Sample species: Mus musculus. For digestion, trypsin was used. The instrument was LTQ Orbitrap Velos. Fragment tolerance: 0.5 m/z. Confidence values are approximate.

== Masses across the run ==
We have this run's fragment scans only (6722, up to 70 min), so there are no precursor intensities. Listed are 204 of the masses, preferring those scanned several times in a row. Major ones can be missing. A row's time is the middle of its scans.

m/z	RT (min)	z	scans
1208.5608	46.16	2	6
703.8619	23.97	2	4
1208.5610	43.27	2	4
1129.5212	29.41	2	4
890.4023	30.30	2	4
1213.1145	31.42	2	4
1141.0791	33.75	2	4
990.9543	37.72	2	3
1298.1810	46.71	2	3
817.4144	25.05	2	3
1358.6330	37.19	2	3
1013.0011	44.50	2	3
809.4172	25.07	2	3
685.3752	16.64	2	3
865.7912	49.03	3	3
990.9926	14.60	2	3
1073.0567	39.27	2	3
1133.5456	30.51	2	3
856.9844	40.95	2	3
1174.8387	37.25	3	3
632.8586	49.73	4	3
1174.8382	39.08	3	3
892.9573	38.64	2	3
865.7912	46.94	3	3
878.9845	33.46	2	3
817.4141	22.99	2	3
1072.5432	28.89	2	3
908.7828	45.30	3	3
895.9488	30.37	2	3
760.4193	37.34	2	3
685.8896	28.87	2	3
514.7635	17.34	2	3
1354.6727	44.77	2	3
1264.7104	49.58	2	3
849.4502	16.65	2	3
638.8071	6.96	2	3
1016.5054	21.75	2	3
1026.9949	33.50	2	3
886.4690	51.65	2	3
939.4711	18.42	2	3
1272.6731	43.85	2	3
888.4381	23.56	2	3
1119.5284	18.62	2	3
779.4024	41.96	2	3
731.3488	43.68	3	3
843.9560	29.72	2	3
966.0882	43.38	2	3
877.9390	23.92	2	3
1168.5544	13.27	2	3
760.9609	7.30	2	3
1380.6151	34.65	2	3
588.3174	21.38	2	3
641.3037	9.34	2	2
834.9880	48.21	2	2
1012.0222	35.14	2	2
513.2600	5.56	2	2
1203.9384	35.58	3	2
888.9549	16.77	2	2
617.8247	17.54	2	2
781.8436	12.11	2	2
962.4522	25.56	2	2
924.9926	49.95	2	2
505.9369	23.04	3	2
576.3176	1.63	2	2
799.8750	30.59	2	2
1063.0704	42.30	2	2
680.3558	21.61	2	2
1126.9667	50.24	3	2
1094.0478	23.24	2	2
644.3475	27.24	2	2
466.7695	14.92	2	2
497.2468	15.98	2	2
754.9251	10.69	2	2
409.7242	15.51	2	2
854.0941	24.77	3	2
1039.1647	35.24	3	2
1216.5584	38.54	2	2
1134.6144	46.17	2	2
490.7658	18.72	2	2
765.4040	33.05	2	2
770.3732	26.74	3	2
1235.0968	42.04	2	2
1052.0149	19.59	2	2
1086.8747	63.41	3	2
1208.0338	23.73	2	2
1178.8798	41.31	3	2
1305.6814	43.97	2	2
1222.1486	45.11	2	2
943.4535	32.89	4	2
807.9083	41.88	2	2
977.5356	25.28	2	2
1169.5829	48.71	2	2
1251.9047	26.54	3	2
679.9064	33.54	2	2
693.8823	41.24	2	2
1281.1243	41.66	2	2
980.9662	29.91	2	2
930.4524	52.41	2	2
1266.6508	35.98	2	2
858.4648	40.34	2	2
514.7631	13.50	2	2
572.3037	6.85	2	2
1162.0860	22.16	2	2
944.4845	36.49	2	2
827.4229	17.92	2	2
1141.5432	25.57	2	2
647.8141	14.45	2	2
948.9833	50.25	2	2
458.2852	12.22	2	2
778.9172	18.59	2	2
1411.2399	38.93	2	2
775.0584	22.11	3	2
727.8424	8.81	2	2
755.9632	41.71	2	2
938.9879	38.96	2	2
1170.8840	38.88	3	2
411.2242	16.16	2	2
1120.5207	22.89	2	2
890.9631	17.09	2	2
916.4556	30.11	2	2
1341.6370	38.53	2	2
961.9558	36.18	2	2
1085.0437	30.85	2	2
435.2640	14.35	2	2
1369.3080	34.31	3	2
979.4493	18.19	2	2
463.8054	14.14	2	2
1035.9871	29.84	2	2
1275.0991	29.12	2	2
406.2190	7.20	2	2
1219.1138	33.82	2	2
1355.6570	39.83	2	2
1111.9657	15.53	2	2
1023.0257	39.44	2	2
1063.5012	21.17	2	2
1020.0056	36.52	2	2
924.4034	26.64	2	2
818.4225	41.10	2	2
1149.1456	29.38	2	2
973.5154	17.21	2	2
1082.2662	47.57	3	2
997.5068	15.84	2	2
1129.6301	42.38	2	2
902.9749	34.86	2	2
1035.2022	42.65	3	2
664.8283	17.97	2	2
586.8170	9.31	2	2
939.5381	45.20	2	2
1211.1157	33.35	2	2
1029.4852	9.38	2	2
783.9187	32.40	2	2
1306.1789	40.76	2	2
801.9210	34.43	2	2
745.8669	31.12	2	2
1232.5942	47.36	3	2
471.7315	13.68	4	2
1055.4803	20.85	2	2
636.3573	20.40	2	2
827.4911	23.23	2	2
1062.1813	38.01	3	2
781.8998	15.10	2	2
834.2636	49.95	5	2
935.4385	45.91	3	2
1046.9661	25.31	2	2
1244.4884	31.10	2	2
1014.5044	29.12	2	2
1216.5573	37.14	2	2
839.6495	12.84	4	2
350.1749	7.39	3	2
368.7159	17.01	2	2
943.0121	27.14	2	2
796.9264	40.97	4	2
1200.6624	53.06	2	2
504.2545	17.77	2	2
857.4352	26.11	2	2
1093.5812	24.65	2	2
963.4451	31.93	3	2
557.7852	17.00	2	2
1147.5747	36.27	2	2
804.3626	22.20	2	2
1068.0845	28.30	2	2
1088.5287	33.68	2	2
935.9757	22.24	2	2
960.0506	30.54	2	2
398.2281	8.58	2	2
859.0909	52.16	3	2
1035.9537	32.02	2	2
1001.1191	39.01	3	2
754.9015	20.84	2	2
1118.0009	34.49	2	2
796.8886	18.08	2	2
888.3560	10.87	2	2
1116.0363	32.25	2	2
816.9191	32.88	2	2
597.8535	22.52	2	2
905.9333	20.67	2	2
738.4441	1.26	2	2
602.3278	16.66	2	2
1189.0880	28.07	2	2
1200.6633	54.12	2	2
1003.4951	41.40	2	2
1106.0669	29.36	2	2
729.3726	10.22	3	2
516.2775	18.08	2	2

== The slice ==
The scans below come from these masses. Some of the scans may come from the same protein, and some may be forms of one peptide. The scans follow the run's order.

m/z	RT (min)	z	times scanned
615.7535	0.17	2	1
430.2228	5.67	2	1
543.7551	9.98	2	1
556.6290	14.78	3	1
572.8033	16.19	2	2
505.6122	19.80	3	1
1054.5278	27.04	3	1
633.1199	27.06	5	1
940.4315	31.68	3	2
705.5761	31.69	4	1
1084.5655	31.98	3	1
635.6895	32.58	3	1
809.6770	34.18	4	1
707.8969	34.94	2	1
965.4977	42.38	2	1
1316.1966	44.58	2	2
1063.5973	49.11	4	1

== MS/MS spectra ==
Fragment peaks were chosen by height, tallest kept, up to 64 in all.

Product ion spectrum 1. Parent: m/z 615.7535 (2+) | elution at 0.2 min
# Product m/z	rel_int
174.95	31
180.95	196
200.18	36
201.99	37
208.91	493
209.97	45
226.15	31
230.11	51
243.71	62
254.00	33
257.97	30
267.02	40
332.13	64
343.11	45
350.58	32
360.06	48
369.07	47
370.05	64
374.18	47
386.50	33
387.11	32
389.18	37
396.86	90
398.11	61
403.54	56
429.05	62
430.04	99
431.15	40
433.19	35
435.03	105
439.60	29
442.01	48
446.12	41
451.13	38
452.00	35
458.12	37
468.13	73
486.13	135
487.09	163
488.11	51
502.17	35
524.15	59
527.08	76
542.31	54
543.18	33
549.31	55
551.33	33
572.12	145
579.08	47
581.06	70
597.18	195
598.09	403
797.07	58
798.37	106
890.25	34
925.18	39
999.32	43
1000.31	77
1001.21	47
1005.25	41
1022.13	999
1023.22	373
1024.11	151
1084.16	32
Top candidate: HAPEGTGGC(+57.02)C(+57.02)GK 0.99
From: Arsenite methyltransferase (As3mt, Q91WU5)
Peak assignments: 1022.13 -> y10; 208.91 -> b2; 1023.22 -> y10 13C; 180.95 -> a2; 435.03 -> b4; 581.06 -> y5; 524.15 -> y4; 1005.25 -> y10-NH3; 925.18 -> y9; 1084.16 -> b11

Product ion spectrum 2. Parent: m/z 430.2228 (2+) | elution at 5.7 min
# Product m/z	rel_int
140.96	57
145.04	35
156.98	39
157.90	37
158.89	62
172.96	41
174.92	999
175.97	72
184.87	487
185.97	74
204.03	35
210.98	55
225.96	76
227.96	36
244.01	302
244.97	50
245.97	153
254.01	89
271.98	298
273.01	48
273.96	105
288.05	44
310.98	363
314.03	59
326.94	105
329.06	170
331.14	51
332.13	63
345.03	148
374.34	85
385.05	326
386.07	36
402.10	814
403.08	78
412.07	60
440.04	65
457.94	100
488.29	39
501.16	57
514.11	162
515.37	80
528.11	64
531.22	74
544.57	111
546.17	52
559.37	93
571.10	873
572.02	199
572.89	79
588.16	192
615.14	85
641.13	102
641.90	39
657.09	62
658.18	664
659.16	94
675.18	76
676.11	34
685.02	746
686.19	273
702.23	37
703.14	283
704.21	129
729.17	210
Top candidate: (+42.01)-AASGEARR 0.99
From: Dihydropteridine reductase (Qdpr, Q8BVI4)
Peak assignments: 174.92 -> y1; 402.10 -> y3; 685.02 -> b7; 184.87 -> b2; 310.98 -> b4-H2O; 244.01 -> a3; 271.98 -> b3; 686.19 -> b7 13C; 729.17 -> y7-NH3; 588.16 -> y5; 329.06 -> b4; 514.11 -> y4-NH3; 457.94 -> b5; 254.01 -> b3-H2O; 403.08 -> y3 13C; 675.18 -> y6; 531.22 -> y4; 440.04 -> b5-H2O; 314.03 -> y2-NH3; 331.14 -> y2; 676.11 -> y6 13C

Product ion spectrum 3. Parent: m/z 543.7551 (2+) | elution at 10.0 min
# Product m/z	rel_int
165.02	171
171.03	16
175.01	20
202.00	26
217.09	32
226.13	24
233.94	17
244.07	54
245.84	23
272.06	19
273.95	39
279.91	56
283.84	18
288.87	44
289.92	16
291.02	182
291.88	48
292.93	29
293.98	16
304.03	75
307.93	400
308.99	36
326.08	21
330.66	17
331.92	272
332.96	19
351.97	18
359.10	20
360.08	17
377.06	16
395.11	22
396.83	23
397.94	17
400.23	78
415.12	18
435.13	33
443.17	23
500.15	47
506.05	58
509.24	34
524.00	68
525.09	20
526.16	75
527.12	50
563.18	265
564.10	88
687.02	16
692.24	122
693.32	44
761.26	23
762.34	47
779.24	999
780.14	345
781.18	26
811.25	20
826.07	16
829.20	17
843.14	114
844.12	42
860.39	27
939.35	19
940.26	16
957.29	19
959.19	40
Top candidate: none found

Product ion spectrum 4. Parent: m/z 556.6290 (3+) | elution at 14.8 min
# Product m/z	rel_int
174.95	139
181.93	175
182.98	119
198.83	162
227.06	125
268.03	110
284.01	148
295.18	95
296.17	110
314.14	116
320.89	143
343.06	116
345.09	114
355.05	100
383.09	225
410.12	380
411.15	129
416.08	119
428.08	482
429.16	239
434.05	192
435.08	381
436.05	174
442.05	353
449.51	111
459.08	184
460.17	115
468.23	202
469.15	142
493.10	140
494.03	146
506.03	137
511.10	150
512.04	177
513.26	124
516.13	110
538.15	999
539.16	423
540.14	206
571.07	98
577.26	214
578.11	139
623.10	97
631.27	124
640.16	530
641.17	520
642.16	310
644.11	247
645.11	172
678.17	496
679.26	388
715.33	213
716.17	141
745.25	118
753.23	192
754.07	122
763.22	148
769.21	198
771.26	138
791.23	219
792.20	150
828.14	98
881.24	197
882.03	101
Top candidate: QALSEEIKKAQGTGHA 0.99
From: Guanylate kinase (Guk1, Q64520)
Peak assignments: 640.16 -> b6-H2O; 678.17 -> y13^2; 442.05 -> y5; 383.09 -> b4-NH3; 769.21 -> y8; 753.23 -> b7-H2O; 181.93 -> b2-H2O; 511.10 -> b5-H2O; 284.01 -> y3; 771.26 -> b7; 227.06 -> y2; 754.07 -> b7-H2O 13C

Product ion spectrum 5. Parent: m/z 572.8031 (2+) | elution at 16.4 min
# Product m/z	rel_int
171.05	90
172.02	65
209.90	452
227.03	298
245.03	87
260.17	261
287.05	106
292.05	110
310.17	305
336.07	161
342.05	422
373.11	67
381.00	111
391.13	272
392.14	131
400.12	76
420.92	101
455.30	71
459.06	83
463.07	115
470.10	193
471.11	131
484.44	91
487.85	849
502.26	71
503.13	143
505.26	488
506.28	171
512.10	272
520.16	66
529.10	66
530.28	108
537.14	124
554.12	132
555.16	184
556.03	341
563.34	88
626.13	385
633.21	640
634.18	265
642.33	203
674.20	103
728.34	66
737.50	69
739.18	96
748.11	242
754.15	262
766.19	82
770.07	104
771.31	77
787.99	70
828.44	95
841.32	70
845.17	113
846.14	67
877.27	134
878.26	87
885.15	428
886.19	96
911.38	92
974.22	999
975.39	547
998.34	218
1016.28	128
Top candidate: GIPEDKNPFK 0.99
From: Guanine nucleotide-binding protein G(T) subunit gamma-T1 (Gngt1, Q61012) (or a close relative)
Peak assignments: 974.22 -> y8; 487.85 -> y8^2; 633.21 -> y5; 975.39 -> y8 13C; 505.26 -> y4; 391.13 -> y3; 512.10 -> b5; 634.18 -> y5 13C; 754.15 -> b7; 748.11 -> y6; 998.34 -> b9; 506.28 -> y4 13C; 877.27 -> y7; 171.05 -> b2; 878.26 -> y7 13C; 373.11 -> y3-H2O

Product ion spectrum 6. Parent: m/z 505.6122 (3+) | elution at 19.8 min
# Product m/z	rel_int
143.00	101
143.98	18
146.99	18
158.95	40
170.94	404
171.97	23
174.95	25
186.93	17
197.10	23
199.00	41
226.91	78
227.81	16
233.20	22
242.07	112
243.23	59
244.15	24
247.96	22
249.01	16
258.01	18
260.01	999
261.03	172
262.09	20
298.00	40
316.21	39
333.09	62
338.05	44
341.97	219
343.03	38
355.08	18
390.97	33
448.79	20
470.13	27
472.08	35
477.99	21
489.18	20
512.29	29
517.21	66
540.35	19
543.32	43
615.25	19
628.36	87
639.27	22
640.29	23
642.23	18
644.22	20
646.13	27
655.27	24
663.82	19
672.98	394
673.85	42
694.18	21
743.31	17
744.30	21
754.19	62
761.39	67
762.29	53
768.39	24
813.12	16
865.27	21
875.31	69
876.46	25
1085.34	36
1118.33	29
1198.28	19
Relative to scan 5, this peptide measures about 370.22 Da heavier. Recurring here: scan 5's b2 and b7. Moved by the same mass, divided by the ion's charge: scan 5's y3 to 761.39 (y6 here), y4 to 875.31 (y7 here), y6 to 1118.33 (y9 here), y8^2 to 672.98 (y11^2 here).
Top candidate: GIPEDKNPFKELK 0.99
From: Guanine nucleotide-binding protein G(T) subunit gamma-T1 (Gngt1, Q61012)
Peak assignments: 260.01 -> y2; 170.94 -> b2; 672.98 -> y11^2; 242.07 -> y2-H2O; 143.00 -> a2; 628.36 -> b11^2; 875.31 -> y7; 761.39 -> y6; 517.21 -> y4; 754.19 -> b7; 1118.33 -> y9; 876.46 -> y7 13C; 640.29 -> b6; 744.30 -> y6-NH3; 146.99 -> y1

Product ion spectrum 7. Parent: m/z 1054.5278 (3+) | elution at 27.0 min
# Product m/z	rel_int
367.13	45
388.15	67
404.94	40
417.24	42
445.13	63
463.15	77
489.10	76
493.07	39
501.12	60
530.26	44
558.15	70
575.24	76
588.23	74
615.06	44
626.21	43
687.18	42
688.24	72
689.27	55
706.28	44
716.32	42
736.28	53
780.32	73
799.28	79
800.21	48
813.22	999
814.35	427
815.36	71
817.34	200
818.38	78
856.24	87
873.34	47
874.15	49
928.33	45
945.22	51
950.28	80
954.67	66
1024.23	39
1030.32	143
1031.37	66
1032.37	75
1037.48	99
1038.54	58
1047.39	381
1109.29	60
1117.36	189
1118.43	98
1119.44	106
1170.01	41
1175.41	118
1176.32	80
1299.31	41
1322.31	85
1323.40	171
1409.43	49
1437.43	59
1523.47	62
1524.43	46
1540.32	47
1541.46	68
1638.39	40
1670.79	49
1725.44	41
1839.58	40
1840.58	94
Top candidate: GLQYLLEKGDYKDNSDFGAPHPQVQSVR 0.99
From: Beta-crystallin B2 (Crybb2, P62696)
Peak assignments: 813.22 -> y7; 814.35 -> y7 13C; 1047.39 -> y9; 817.34 -> b7; 1117.36 -> b10; 1030.32 -> y9-NH3; 1175.41 -> y11; 1322.31 -> y12; 950.28 -> y8; 1176.32 -> y11 13C; 799.28 -> b7-H2O; 818.38 -> b7 13C; 575.24 -> b5; 489.10 -> y4; 688.24 -> b6; 558.15 -> b5-NH3; 1031.37 -> y9-NH3 13C; 445.13 -> b4-NH3; 1523.47 -> b13; 1437.43 -> y13; 945.22 -> b8; 1524.43 -> b13 13C; 928.33 -> b8-NH3; 716.32 -> y6; 1839.58 -> b16

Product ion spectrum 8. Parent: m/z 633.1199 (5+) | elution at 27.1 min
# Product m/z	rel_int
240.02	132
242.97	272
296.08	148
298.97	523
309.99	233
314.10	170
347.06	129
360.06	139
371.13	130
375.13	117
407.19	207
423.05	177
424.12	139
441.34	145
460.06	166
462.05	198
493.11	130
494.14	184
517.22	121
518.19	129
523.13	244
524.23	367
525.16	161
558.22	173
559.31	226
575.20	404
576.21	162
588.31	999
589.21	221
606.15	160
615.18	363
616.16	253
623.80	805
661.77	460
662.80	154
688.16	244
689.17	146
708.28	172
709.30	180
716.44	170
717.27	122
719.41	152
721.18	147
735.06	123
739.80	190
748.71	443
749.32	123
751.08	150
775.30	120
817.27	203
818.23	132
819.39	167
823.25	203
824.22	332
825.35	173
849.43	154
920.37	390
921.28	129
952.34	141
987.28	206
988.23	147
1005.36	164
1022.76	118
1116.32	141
Same neutral mass as scan 7, at another charge and at about the same time. The peaks in common include scan 7's b5, b6 and b7.
Top candidate: GLQYLLEKGDYKDNSDFGAPHPQVQSVR 0.99
From: Beta-crystallin B2 (Crybb2, P62696)
Peak assignments: 588.31 -> y5 or y11^2; 298.97 -> b3; 661.77 -> y12^2; 575.20 -> b5; 920.37 -> b16^2; 524.23 -> y9^2; 688.16 -> b6; 559.31 -> b10^2; 407.19 -> y7^2; 817.27 -> b7; 462.05 -> b4; 819.39 -> b14^2; 576.21 -> b5 13C; 719.41 -> y13^2; 818.23 -> b7 13C; 1022.76 -> y18^2 or b18^2

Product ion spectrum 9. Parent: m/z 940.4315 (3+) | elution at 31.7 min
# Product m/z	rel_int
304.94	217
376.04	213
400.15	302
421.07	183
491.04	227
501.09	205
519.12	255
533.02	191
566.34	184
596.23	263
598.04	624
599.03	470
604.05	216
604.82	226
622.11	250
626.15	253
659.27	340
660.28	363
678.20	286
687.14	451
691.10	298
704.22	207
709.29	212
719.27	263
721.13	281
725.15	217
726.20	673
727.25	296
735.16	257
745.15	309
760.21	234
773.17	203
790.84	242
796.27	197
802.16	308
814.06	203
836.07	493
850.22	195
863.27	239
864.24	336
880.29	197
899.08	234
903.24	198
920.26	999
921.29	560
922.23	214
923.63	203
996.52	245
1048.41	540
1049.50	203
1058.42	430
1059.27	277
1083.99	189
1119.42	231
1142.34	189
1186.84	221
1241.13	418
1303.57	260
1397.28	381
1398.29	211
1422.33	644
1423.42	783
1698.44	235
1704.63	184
Top candidate: VDSGC(+57.02)WMLYERPNYQGHQYFLR 0.99
From: Gamma-crystallin C (Crygc, Q61597) (or a close relative)
Peak assignments: 920.26 -> y7; 726.20 -> y5; 1422.33 -> y11; 598.04 -> y4; 921.29 -> y7 13C; 1048.41 -> y8; 836.07 -> b7; 1058.42 -> y16^2; 1241.13 -> b10; 1397.28 -> b11; 727.25 -> y5 13C; 519.12 -> b5; 863.27 -> y6; 491.04 -> a5; 1398.29 -> b11 13C; 501.09 -> b5-H2O; 1049.50 -> y8 13C; 903.24 -> y7-NH3

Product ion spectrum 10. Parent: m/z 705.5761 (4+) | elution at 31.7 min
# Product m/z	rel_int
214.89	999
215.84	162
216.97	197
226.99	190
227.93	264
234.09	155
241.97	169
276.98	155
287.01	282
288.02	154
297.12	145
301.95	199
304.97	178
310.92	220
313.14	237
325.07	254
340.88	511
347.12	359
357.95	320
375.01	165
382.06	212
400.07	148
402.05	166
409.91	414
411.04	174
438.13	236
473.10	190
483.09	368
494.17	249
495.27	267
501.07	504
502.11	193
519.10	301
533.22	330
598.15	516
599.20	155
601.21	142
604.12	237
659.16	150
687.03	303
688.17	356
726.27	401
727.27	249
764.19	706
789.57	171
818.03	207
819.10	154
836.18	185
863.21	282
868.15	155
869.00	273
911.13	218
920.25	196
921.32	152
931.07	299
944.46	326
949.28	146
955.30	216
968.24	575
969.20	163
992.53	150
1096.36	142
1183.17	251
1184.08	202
Same neutral mass as scan 9, in a different charge state and at about the same time. Recurring here: scan 9's b5, b7, y4, y5, y6 and y7.
Top candidate: VDSGC(+57.02)WMLYERPNYQGHQYFLR 0.99
From: Gamma-crystallin C (Crygc, Q61597) (or a close relative)
Peak assignments: 214.89 -> b2; 598.15 -> y4; 501.07 -> b5-H2O; 726.27 -> y5; 687.03 -> b6-H2O; 519.10 -> b5; 863.21 -> y6; 301.95 -> b3; 920.25 -> y7; 502.11 -> b5-H2O 13C; 836.18 -> b7; 599.20 -> y4 13C; 992.53 -> y15^2; 949.28 -> b8

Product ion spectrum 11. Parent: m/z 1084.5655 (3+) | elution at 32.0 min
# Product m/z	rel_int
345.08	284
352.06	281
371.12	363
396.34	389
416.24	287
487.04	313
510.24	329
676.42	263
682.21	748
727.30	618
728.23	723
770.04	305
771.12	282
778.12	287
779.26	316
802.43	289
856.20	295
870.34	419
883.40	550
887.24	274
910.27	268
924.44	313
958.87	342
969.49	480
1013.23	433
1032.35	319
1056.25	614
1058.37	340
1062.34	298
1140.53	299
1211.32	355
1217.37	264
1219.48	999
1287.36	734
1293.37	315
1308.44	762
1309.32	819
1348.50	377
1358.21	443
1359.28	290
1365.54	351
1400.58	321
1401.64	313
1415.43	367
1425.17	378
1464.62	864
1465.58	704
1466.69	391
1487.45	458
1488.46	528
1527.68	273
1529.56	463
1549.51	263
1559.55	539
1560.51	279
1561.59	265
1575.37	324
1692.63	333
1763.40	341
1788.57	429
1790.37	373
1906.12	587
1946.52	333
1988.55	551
Top candidate: SVVLM(+15.99)SHLGRPDGVPMPDKYSLEPVAAELK 0.85
From: Phosphoglycerate kinase 1 (Pgk1, P09411)
Peak assignments: 1219.48 -> y11; 1464.62 -> b14; 1308.44 -> b12; 1465.58 -> b14 13C; 727.30 -> y7; 1056.25 -> y10; 883.40 -> b8; 1559.55 -> y14; 969.49 -> y9; 1365.54 -> b13; 1692.63 -> b16; 770.04 -> b7; 856.20 -> y8; 1560.51 -> y14 13C

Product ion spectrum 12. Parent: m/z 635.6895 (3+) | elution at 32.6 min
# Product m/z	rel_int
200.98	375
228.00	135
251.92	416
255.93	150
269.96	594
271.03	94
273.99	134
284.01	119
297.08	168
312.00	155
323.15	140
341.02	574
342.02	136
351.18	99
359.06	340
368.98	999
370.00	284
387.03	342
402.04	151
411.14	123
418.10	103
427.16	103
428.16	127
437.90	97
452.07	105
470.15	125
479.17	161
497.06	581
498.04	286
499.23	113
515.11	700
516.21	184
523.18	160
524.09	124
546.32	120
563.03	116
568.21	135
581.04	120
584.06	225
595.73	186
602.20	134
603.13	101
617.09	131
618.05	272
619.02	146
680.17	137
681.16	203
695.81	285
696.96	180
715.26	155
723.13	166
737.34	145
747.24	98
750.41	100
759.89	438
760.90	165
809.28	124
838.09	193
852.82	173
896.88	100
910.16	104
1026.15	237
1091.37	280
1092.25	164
Top candidate: ISSVQSIVPALEIANAHR 0.99
From: 60 kDa heat shock protein, mitochondrial (Hspd1, P63038)
Peak assignments: 368.98 -> b4-H2O; 515.11 -> b5; 269.96 -> b3-H2O; 497.06 -> y4; 341.02 -> y6^2; 759.89 -> y14^2; 200.98 -> b2; 387.03 -> b4; 695.81 -> y13^2 or b14-H2O^2; 370.00 -> b4-H2O 13C; 1091.37 -> y10; 681.16 -> y6; 595.73 -> y11^2; 516.21 -> b5 13C; 852.82 -> y16^2; 1092.25 -> y10 13C; 312.00 -> y2; 715.26 -> b7; 568.21 -> y5; 602.20 -> b6; 809.28 -> y15^2; 546.32 -> y10^2

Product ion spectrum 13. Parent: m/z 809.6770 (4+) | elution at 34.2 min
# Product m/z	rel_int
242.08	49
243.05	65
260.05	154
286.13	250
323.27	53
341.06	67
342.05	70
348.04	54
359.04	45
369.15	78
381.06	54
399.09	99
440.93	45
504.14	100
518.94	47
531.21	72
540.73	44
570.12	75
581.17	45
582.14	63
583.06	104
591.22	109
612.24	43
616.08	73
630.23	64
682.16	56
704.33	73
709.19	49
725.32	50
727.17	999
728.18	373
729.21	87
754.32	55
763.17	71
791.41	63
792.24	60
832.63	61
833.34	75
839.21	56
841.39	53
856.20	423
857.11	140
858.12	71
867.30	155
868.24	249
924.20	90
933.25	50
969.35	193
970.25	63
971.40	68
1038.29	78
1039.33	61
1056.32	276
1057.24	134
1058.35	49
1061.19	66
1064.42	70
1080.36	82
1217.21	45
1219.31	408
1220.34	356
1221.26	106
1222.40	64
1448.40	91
Compared with scan 11, this peptide measures about 16.00 Da lighter. The peaks in common include scan 11's y7, y8, y9, y10 and y11. Moved by the same mass: scan 11's b7 to 754.32, b8 to 867.30, b14 to 1448.40.
Top candidate: SVVLMSHLGRPDGVPMPDKYSLEPVAAELK 0.99
From: Phosphoglycerate kinase 1 (Pgk1, P09411)
Peak assignments: 727.17 -> y7; 856.20 -> y8; 1219.31 -> y11; 728.18 -> y7 13C; 1220.34 -> y11 13C; 1056.32 -> y10; 286.13 -> b3; 969.35 -> y9; 867.30 -> b8; 260.05 -> y2; 857.11 -> y8 13C; 1057.24 -> y10 13C; 399.09 -> b4; 1448.40 -> b14; 924.20 -> b9; 1080.36 -> b10; 1038.29 -> y10-H2O; 531.21 -> y5; 630.23 -> y6; 970.25 -> y9 13C; 754.32 -> b7; 381.06 -> b4-H2O; 709.19 -> y7-H2O; 540.73 -> b10^2; 612.24 -> y6-H2O

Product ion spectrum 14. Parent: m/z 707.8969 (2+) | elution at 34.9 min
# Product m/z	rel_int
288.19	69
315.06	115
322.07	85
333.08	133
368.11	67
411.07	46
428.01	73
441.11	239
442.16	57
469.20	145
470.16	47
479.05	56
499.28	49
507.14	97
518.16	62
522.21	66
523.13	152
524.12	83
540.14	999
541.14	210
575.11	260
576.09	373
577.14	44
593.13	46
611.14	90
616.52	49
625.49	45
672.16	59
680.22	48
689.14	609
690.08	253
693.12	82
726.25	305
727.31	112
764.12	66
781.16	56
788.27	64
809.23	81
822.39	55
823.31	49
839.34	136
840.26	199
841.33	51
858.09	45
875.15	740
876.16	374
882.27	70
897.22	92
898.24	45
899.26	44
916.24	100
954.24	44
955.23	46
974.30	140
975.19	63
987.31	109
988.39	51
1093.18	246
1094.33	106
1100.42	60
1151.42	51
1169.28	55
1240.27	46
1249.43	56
Top candidate: AKQIVWNGPVGVF 0.99
From: Phosphoglycerate kinase 1 (Pgk1, P09411)
Peak assignments: 540.14 -> b5; 875.15 -> y8; 689.14 -> y7; 876.16 -> y8 13C; 576.09 -> b11^2; 726.25 -> b6; 575.11 -> y6; 690.08 -> y7 13C; 441.11 -> b4; 541.14 -> b5 13C; 840.26 -> b7; 523.13 -> b5-NH3; 974.30 -> y9; 727.31 -> b6 13C; 897.22 -> b8; 322.07 -> y3; 522.21 -> b5-H2O; 975.19 -> y9 13C; 518.16 -> y5; 442.16 -> b4 13C; 1249.43 -> b12; 822.39 -> b7-H2O; 841.33 -> b7 13C; 898.24 -> b8 13C

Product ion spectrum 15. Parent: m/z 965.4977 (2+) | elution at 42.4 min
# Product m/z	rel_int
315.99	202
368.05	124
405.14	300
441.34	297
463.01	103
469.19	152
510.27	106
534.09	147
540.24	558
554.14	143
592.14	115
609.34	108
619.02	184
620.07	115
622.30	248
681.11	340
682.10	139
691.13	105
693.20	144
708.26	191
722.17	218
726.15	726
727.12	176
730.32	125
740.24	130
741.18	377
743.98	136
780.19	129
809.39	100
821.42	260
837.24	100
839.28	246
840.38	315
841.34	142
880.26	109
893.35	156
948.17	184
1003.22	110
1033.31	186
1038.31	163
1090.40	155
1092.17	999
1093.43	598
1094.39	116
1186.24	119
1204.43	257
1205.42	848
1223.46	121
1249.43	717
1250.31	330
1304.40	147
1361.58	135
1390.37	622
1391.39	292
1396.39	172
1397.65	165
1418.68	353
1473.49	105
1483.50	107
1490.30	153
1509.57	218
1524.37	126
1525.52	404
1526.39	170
Relative to scan 14, the neutral mass is about 515.20 Da heavier. The peaks in common include that scan's b4, b5, b6, b7 and b12. Shifted by that mass: that scan's y3 to 837.24 (y7 here), y5 to 1033.31 (y9 here), y6 to 1090.40 (y10 here), y7 to 1204.43 (y11 here), y8 to 1390.37 (y12 here).
Top candidate: AKQIVWNGPVGVFEWEA 0.99
From: Phosphoglycerate kinase 1 (Pgk1, P09411)
Peak assignments: 726.15 -> b6; 1249.43 -> b12; 1390.37 -> y12; 1093.43 -> b10; 540.24 -> b5; 1525.52 -> b14; 681.11 -> y5; 1250.31 -> b12 13C; 840.38 -> b7; 405.14 -> y3; 441.34 -> b4; 1391.39 -> y12 13C; 1204.43 -> y11; 708.26 -> b6-H2O; 1033.31 -> y9; 727.12 -> b6 13C; 1526.39 -> b14 13C; 1090.40 -> y10; 534.09 -> y4; 841.34 -> b7 13C; 682.10 -> y5 13C; 780.19 -> y6; 1094.39 -> b10 13C; 880.26 -> b8-NH3; 837.24 -> y7

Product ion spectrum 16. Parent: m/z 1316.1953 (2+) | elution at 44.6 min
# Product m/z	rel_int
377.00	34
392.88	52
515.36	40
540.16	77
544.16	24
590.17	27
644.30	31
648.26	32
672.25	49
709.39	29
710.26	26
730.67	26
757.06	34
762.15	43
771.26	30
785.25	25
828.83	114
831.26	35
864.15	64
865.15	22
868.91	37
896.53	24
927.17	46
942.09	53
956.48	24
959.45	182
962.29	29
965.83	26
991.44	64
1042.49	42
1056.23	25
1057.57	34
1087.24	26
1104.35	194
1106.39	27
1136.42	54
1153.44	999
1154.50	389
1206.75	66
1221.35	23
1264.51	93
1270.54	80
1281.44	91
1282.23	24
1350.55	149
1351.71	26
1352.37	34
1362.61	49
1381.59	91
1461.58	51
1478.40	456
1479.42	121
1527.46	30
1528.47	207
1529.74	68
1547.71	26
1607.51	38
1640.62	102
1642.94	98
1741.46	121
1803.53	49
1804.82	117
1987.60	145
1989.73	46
Top candidate: KTDLC(+57.02)PIYIFVQPPSLDVLEQR 0.90
From: Guanylate kinase (Guk1, Q64520)
Peak assignments: 1153.44 -> y10; 1478.40 -> b12; 1154.50 -> y10 13C; 1104.35 -> b9; 959.45 -> y8; 1350.55 -> b11; 1987.60 -> b17; 1479.42 -> b12 13C; 1640.62 -> y14; 1264.51 -> y11-NH3; 1281.44 -> y11; 991.44 -> b8; 1136.42 -> y10-NH3; 1461.58 -> b12-NH3; 1362.61 -> y12-H2O; 644.30 -> y5; 1527.46 -> y13; 590.17 -> a5; 1547.71 -> a13; 1351.71 -> b11 13C; 1056.23 -> y9

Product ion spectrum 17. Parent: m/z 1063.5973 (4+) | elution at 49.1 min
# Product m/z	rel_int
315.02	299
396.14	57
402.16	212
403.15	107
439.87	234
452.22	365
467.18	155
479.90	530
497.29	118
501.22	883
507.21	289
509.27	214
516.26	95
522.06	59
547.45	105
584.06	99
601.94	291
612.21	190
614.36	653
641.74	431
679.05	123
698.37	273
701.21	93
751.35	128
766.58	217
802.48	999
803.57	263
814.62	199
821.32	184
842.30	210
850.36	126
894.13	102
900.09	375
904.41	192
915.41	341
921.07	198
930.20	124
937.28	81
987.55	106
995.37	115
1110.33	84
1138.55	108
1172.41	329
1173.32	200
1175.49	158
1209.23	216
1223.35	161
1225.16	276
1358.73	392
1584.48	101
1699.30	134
Top candidate: ISSVQSIVPALEIANAHRKPLVIIAEDVDGEALSTLVLNR 0.90
From: 60 kDa heat shock protein, mitochondrial (Hspd1, P63038)
Peak assignments: 802.48 -> y7; 501.22 -> y4; 614.36 -> y5; 915.41 -> y8; 1172.41 -> y11; 698.37 -> y6-NH3 or b7-NH3; 803.57 -> y7 13C; 402.16 -> y3; 1173.32 -> y11 13C; 814.62 -> b8; 751.35 -> y14^2; 497.29 -> b5-H2O

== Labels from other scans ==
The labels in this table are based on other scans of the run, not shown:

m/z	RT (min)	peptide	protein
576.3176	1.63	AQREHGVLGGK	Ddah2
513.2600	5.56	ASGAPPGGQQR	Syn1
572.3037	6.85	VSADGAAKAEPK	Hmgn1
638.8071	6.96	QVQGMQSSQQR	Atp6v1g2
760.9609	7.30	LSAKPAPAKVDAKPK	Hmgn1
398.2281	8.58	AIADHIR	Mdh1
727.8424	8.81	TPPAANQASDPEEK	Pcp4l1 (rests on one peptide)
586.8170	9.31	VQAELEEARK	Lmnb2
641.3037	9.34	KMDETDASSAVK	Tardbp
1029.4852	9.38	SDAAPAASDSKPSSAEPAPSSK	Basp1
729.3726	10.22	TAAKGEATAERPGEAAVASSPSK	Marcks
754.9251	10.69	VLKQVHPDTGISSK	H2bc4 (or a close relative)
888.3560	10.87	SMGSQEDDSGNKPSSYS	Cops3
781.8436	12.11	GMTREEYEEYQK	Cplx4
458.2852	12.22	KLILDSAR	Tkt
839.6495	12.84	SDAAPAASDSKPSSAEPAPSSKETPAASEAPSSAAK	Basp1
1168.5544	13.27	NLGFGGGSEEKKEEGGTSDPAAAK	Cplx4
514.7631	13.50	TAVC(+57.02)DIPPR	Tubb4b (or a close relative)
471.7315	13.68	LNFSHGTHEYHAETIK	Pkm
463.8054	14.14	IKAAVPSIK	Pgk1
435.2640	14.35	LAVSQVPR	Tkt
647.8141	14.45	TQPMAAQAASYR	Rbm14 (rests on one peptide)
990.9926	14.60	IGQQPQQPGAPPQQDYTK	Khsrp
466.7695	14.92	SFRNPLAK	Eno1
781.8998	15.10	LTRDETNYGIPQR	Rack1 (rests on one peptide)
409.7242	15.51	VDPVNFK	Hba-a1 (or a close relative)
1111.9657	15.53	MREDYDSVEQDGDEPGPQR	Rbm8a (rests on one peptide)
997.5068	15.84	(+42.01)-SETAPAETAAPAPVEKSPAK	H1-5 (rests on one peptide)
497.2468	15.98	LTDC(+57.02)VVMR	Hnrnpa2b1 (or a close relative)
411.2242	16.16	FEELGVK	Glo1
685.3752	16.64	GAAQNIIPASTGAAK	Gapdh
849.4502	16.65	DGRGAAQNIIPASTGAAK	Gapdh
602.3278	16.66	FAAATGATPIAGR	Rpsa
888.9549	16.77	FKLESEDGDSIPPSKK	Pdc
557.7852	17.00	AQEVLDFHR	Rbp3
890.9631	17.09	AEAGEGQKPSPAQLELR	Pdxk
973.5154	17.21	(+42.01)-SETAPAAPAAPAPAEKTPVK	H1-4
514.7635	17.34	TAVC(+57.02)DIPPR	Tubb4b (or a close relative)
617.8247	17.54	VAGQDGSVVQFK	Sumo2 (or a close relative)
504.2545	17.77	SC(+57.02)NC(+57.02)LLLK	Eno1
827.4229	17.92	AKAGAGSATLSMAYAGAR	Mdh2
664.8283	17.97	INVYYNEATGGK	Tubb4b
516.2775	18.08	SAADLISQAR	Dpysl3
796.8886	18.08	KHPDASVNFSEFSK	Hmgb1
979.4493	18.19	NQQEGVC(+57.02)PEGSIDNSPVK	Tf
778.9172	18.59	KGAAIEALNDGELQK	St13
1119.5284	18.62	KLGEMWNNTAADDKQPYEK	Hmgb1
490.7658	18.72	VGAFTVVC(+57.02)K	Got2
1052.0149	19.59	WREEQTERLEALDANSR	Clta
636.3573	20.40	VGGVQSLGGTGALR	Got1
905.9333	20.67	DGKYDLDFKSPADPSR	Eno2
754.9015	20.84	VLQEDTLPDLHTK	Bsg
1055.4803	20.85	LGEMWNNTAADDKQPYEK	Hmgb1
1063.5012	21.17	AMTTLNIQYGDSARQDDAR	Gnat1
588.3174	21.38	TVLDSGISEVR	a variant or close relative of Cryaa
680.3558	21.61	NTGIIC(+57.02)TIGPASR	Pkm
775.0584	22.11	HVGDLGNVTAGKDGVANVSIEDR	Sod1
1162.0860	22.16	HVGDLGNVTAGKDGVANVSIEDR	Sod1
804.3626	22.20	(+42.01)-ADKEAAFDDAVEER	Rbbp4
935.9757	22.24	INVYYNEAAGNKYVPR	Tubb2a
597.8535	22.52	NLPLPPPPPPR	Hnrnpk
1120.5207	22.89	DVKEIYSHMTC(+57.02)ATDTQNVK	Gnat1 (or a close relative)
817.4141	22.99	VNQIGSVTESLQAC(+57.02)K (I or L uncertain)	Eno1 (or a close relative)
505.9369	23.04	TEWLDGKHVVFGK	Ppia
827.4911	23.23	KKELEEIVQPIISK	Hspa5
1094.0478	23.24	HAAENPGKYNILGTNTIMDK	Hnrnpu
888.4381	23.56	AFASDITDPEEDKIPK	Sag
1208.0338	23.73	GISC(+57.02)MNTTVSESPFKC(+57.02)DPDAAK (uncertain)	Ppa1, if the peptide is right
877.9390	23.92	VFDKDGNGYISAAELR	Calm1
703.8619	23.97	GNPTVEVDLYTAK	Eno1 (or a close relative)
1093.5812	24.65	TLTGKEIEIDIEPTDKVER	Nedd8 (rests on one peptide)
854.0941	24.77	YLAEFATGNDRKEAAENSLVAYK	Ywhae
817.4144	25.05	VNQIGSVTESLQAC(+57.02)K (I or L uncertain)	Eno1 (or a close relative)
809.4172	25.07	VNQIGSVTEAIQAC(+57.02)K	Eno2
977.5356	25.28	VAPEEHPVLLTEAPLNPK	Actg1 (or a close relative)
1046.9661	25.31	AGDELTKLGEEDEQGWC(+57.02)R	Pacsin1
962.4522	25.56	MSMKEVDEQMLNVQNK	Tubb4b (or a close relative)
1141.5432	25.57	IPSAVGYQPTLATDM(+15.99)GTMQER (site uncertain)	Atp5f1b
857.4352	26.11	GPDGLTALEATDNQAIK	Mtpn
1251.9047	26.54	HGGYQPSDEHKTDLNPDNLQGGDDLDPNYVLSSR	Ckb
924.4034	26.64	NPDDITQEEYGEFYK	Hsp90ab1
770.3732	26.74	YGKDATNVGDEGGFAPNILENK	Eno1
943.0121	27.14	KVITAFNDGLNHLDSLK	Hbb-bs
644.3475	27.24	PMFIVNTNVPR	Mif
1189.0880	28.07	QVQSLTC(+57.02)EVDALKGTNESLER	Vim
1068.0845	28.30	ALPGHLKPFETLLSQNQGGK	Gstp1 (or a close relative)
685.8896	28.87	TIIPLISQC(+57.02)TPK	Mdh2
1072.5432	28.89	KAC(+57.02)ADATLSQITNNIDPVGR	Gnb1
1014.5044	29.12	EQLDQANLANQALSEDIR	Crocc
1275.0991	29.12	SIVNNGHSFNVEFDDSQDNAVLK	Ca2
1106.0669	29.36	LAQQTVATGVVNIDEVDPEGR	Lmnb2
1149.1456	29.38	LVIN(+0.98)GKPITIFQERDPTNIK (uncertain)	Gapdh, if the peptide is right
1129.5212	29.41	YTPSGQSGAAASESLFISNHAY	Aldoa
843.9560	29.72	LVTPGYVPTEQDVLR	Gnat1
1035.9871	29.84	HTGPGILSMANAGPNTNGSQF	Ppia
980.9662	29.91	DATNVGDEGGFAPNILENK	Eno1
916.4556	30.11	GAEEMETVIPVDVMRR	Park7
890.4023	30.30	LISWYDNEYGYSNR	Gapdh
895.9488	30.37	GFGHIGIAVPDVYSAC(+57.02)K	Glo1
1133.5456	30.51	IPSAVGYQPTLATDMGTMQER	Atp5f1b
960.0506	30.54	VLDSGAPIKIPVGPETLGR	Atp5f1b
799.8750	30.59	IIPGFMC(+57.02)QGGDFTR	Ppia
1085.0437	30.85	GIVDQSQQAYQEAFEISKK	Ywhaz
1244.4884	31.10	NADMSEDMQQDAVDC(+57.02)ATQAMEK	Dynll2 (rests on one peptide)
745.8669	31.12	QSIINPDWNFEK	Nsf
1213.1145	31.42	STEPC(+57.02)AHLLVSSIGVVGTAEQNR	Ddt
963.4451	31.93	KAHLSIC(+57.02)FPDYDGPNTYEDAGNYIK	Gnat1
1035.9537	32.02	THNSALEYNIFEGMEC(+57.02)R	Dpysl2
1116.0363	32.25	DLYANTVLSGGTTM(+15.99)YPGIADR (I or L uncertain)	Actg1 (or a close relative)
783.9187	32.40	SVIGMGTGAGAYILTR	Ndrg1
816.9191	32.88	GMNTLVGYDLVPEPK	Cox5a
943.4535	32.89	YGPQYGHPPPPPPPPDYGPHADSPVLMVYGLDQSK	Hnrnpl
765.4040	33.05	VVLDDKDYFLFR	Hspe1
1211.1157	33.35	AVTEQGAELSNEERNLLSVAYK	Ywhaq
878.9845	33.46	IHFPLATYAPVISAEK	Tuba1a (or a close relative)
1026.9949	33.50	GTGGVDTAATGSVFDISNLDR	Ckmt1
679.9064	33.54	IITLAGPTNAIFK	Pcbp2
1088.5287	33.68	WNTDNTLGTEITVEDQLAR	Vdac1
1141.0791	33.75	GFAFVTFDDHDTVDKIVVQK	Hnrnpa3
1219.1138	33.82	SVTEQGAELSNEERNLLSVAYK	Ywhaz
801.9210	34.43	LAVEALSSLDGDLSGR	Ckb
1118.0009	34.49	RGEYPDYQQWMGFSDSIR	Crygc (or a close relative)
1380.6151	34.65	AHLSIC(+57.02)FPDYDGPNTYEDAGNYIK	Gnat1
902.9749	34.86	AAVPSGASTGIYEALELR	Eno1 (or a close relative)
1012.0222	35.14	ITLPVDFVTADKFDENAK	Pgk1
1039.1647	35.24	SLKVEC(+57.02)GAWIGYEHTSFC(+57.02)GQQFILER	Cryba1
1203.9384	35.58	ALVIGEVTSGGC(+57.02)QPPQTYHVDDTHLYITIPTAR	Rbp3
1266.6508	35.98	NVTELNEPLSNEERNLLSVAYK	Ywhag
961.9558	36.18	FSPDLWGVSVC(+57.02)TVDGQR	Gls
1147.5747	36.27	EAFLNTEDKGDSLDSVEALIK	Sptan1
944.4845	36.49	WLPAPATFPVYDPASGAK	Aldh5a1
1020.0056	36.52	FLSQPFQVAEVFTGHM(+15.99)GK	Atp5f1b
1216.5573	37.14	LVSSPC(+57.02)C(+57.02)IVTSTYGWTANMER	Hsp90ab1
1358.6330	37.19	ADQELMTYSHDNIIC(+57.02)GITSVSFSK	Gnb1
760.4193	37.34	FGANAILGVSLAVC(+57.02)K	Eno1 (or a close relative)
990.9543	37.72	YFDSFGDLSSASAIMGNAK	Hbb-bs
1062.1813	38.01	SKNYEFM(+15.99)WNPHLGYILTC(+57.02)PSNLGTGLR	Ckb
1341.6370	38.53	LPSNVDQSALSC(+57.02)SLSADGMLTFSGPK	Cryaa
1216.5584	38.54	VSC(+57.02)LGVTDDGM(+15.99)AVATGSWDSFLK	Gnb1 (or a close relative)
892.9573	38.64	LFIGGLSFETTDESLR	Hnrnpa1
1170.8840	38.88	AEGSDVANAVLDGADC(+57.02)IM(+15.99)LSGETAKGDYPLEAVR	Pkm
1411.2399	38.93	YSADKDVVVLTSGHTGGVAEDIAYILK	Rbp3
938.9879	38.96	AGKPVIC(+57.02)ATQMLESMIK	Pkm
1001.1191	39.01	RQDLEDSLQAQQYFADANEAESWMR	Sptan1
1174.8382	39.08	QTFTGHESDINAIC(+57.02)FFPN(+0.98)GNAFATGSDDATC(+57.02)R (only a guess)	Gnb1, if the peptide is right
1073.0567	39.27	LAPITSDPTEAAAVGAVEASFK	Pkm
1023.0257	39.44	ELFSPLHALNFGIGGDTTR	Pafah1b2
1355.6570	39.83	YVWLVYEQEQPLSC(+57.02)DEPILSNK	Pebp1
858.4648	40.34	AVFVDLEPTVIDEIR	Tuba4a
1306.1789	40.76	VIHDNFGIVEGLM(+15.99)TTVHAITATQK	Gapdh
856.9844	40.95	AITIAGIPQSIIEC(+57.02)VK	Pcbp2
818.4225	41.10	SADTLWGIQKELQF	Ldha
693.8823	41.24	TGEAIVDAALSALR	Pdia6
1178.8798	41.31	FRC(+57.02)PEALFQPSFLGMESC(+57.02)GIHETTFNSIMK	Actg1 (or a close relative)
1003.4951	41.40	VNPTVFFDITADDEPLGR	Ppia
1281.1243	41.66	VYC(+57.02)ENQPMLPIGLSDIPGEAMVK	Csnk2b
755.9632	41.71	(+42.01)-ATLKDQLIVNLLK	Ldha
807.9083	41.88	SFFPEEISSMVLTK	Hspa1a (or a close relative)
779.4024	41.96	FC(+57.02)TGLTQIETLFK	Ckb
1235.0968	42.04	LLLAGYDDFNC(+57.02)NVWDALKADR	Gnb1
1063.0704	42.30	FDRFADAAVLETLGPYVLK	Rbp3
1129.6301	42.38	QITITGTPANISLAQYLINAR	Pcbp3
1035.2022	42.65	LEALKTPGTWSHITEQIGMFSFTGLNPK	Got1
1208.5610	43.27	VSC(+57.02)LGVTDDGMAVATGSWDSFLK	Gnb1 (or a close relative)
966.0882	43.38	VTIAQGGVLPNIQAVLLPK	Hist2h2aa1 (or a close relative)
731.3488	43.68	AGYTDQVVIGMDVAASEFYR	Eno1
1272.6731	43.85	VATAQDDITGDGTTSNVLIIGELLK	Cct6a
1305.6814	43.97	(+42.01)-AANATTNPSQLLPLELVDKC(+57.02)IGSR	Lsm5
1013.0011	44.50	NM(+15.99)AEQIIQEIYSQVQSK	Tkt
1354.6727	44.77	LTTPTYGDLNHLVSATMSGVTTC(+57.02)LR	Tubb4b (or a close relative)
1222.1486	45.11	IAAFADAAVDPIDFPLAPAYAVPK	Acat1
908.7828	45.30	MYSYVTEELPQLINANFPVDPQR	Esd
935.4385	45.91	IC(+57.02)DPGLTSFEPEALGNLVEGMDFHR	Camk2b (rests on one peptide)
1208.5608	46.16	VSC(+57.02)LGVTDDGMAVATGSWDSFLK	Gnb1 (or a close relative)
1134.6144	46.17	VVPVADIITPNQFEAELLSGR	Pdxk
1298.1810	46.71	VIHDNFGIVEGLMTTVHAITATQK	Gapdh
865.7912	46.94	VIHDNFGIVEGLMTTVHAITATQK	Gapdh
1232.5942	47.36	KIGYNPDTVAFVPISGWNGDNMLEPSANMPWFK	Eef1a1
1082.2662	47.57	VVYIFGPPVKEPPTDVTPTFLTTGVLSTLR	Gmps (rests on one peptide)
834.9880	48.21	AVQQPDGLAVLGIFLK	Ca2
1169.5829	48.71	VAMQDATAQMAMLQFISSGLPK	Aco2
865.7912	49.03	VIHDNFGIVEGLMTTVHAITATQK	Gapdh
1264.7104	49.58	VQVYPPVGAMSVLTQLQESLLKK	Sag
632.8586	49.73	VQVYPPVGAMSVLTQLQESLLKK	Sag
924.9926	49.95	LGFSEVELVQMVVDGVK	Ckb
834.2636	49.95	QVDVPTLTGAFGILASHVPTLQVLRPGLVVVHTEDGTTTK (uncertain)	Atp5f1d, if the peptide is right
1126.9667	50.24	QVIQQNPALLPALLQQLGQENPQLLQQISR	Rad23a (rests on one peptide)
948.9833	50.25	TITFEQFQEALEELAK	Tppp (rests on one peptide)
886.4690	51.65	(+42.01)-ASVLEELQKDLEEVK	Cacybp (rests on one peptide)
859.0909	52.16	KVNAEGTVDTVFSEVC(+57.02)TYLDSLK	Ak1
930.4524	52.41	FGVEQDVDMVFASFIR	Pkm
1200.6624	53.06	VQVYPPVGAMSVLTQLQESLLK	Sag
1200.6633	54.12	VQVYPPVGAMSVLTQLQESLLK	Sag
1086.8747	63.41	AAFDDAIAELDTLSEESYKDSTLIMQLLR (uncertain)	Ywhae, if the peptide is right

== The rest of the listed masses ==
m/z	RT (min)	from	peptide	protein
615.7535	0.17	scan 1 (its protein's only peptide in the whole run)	HAPEGTGGC(+57.02)C(+57.02)GK	As3mt (rests on one peptide)
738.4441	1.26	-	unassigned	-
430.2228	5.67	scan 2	(+42.01)-AASGEARR	Qdpr
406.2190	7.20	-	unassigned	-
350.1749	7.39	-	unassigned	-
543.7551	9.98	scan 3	unassigned	-
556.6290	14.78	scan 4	QALSEEIKKAQGTGHA	Guk1
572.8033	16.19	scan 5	GIPEDKNPFK	Gngt1 (or a close relative)
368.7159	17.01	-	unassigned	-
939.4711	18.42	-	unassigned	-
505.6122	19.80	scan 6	GIPEDKNPFKELK	Gngt1
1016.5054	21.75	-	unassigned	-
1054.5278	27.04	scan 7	GLQYLLEKGDYKDNSDFGAPHPQVQSVR	Crybb2
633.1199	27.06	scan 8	GLQYLLEKGDYKDNSDFGAPHPQVQSVR	Crybb2
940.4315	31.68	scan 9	VDSGC(+57.02)WMLYERPNYQGHQYFLR	Crygc (or a close relative)
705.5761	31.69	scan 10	VDSGC(+57.02)WMLYERPNYQGHQYFLR	Crygc (or a close relative)
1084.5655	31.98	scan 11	SVVLM(+15.99)SHLGRPDGVPMPDKYSLEPVAAELK	Pgk1
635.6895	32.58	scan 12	ISSVQSIVPALEIANAHR	Hspd1
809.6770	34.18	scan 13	SVVLMSHLGRPDGVPMPDKYSLEPVAAELK	Pgk1
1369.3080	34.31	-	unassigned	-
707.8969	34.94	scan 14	AKQIVWNGPVGVF	Pgk1
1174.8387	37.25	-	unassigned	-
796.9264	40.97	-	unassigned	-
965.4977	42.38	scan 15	AKQIVWNGPVGVFEWEA	Pgk1
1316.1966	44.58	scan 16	KTDLC(+57.02)PIYIFVQPPSLDVLEQR	Guk1
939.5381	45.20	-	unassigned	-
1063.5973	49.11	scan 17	ISSVQSIVPALEIANAHRKPLVIIAEDVDGEALSTLVLNR	Hspd1

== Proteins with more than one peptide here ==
- Scans 4 and 16: 2 peptides of Guanylate kinase (Guk1, Q64520). These scans cover residues 112-133 and 183-198 of its 198 residues.
- Scans 5 and 6: 2 peptides of Guanine nucleotide-binding protein G(T) subunit gamma-T1 (Gngt1, Q61012). These scans cover residues 56-68 of its 74 residues. 1 of the peptides could also come from a close relative.
- Scans 11, 13, 14 and 15: 3 peptides of Phosphoglycerate kinase 1 (Pgk1, P09411). These scans cover residues 57-86 and 331-347 of its 417 residues.
- Scans 12 and 17: 2 peptides of 60 kDa heat shock protein, mitochondrial (Hspd1, P63038). These scans cover residues 251-290 of its 573 residues.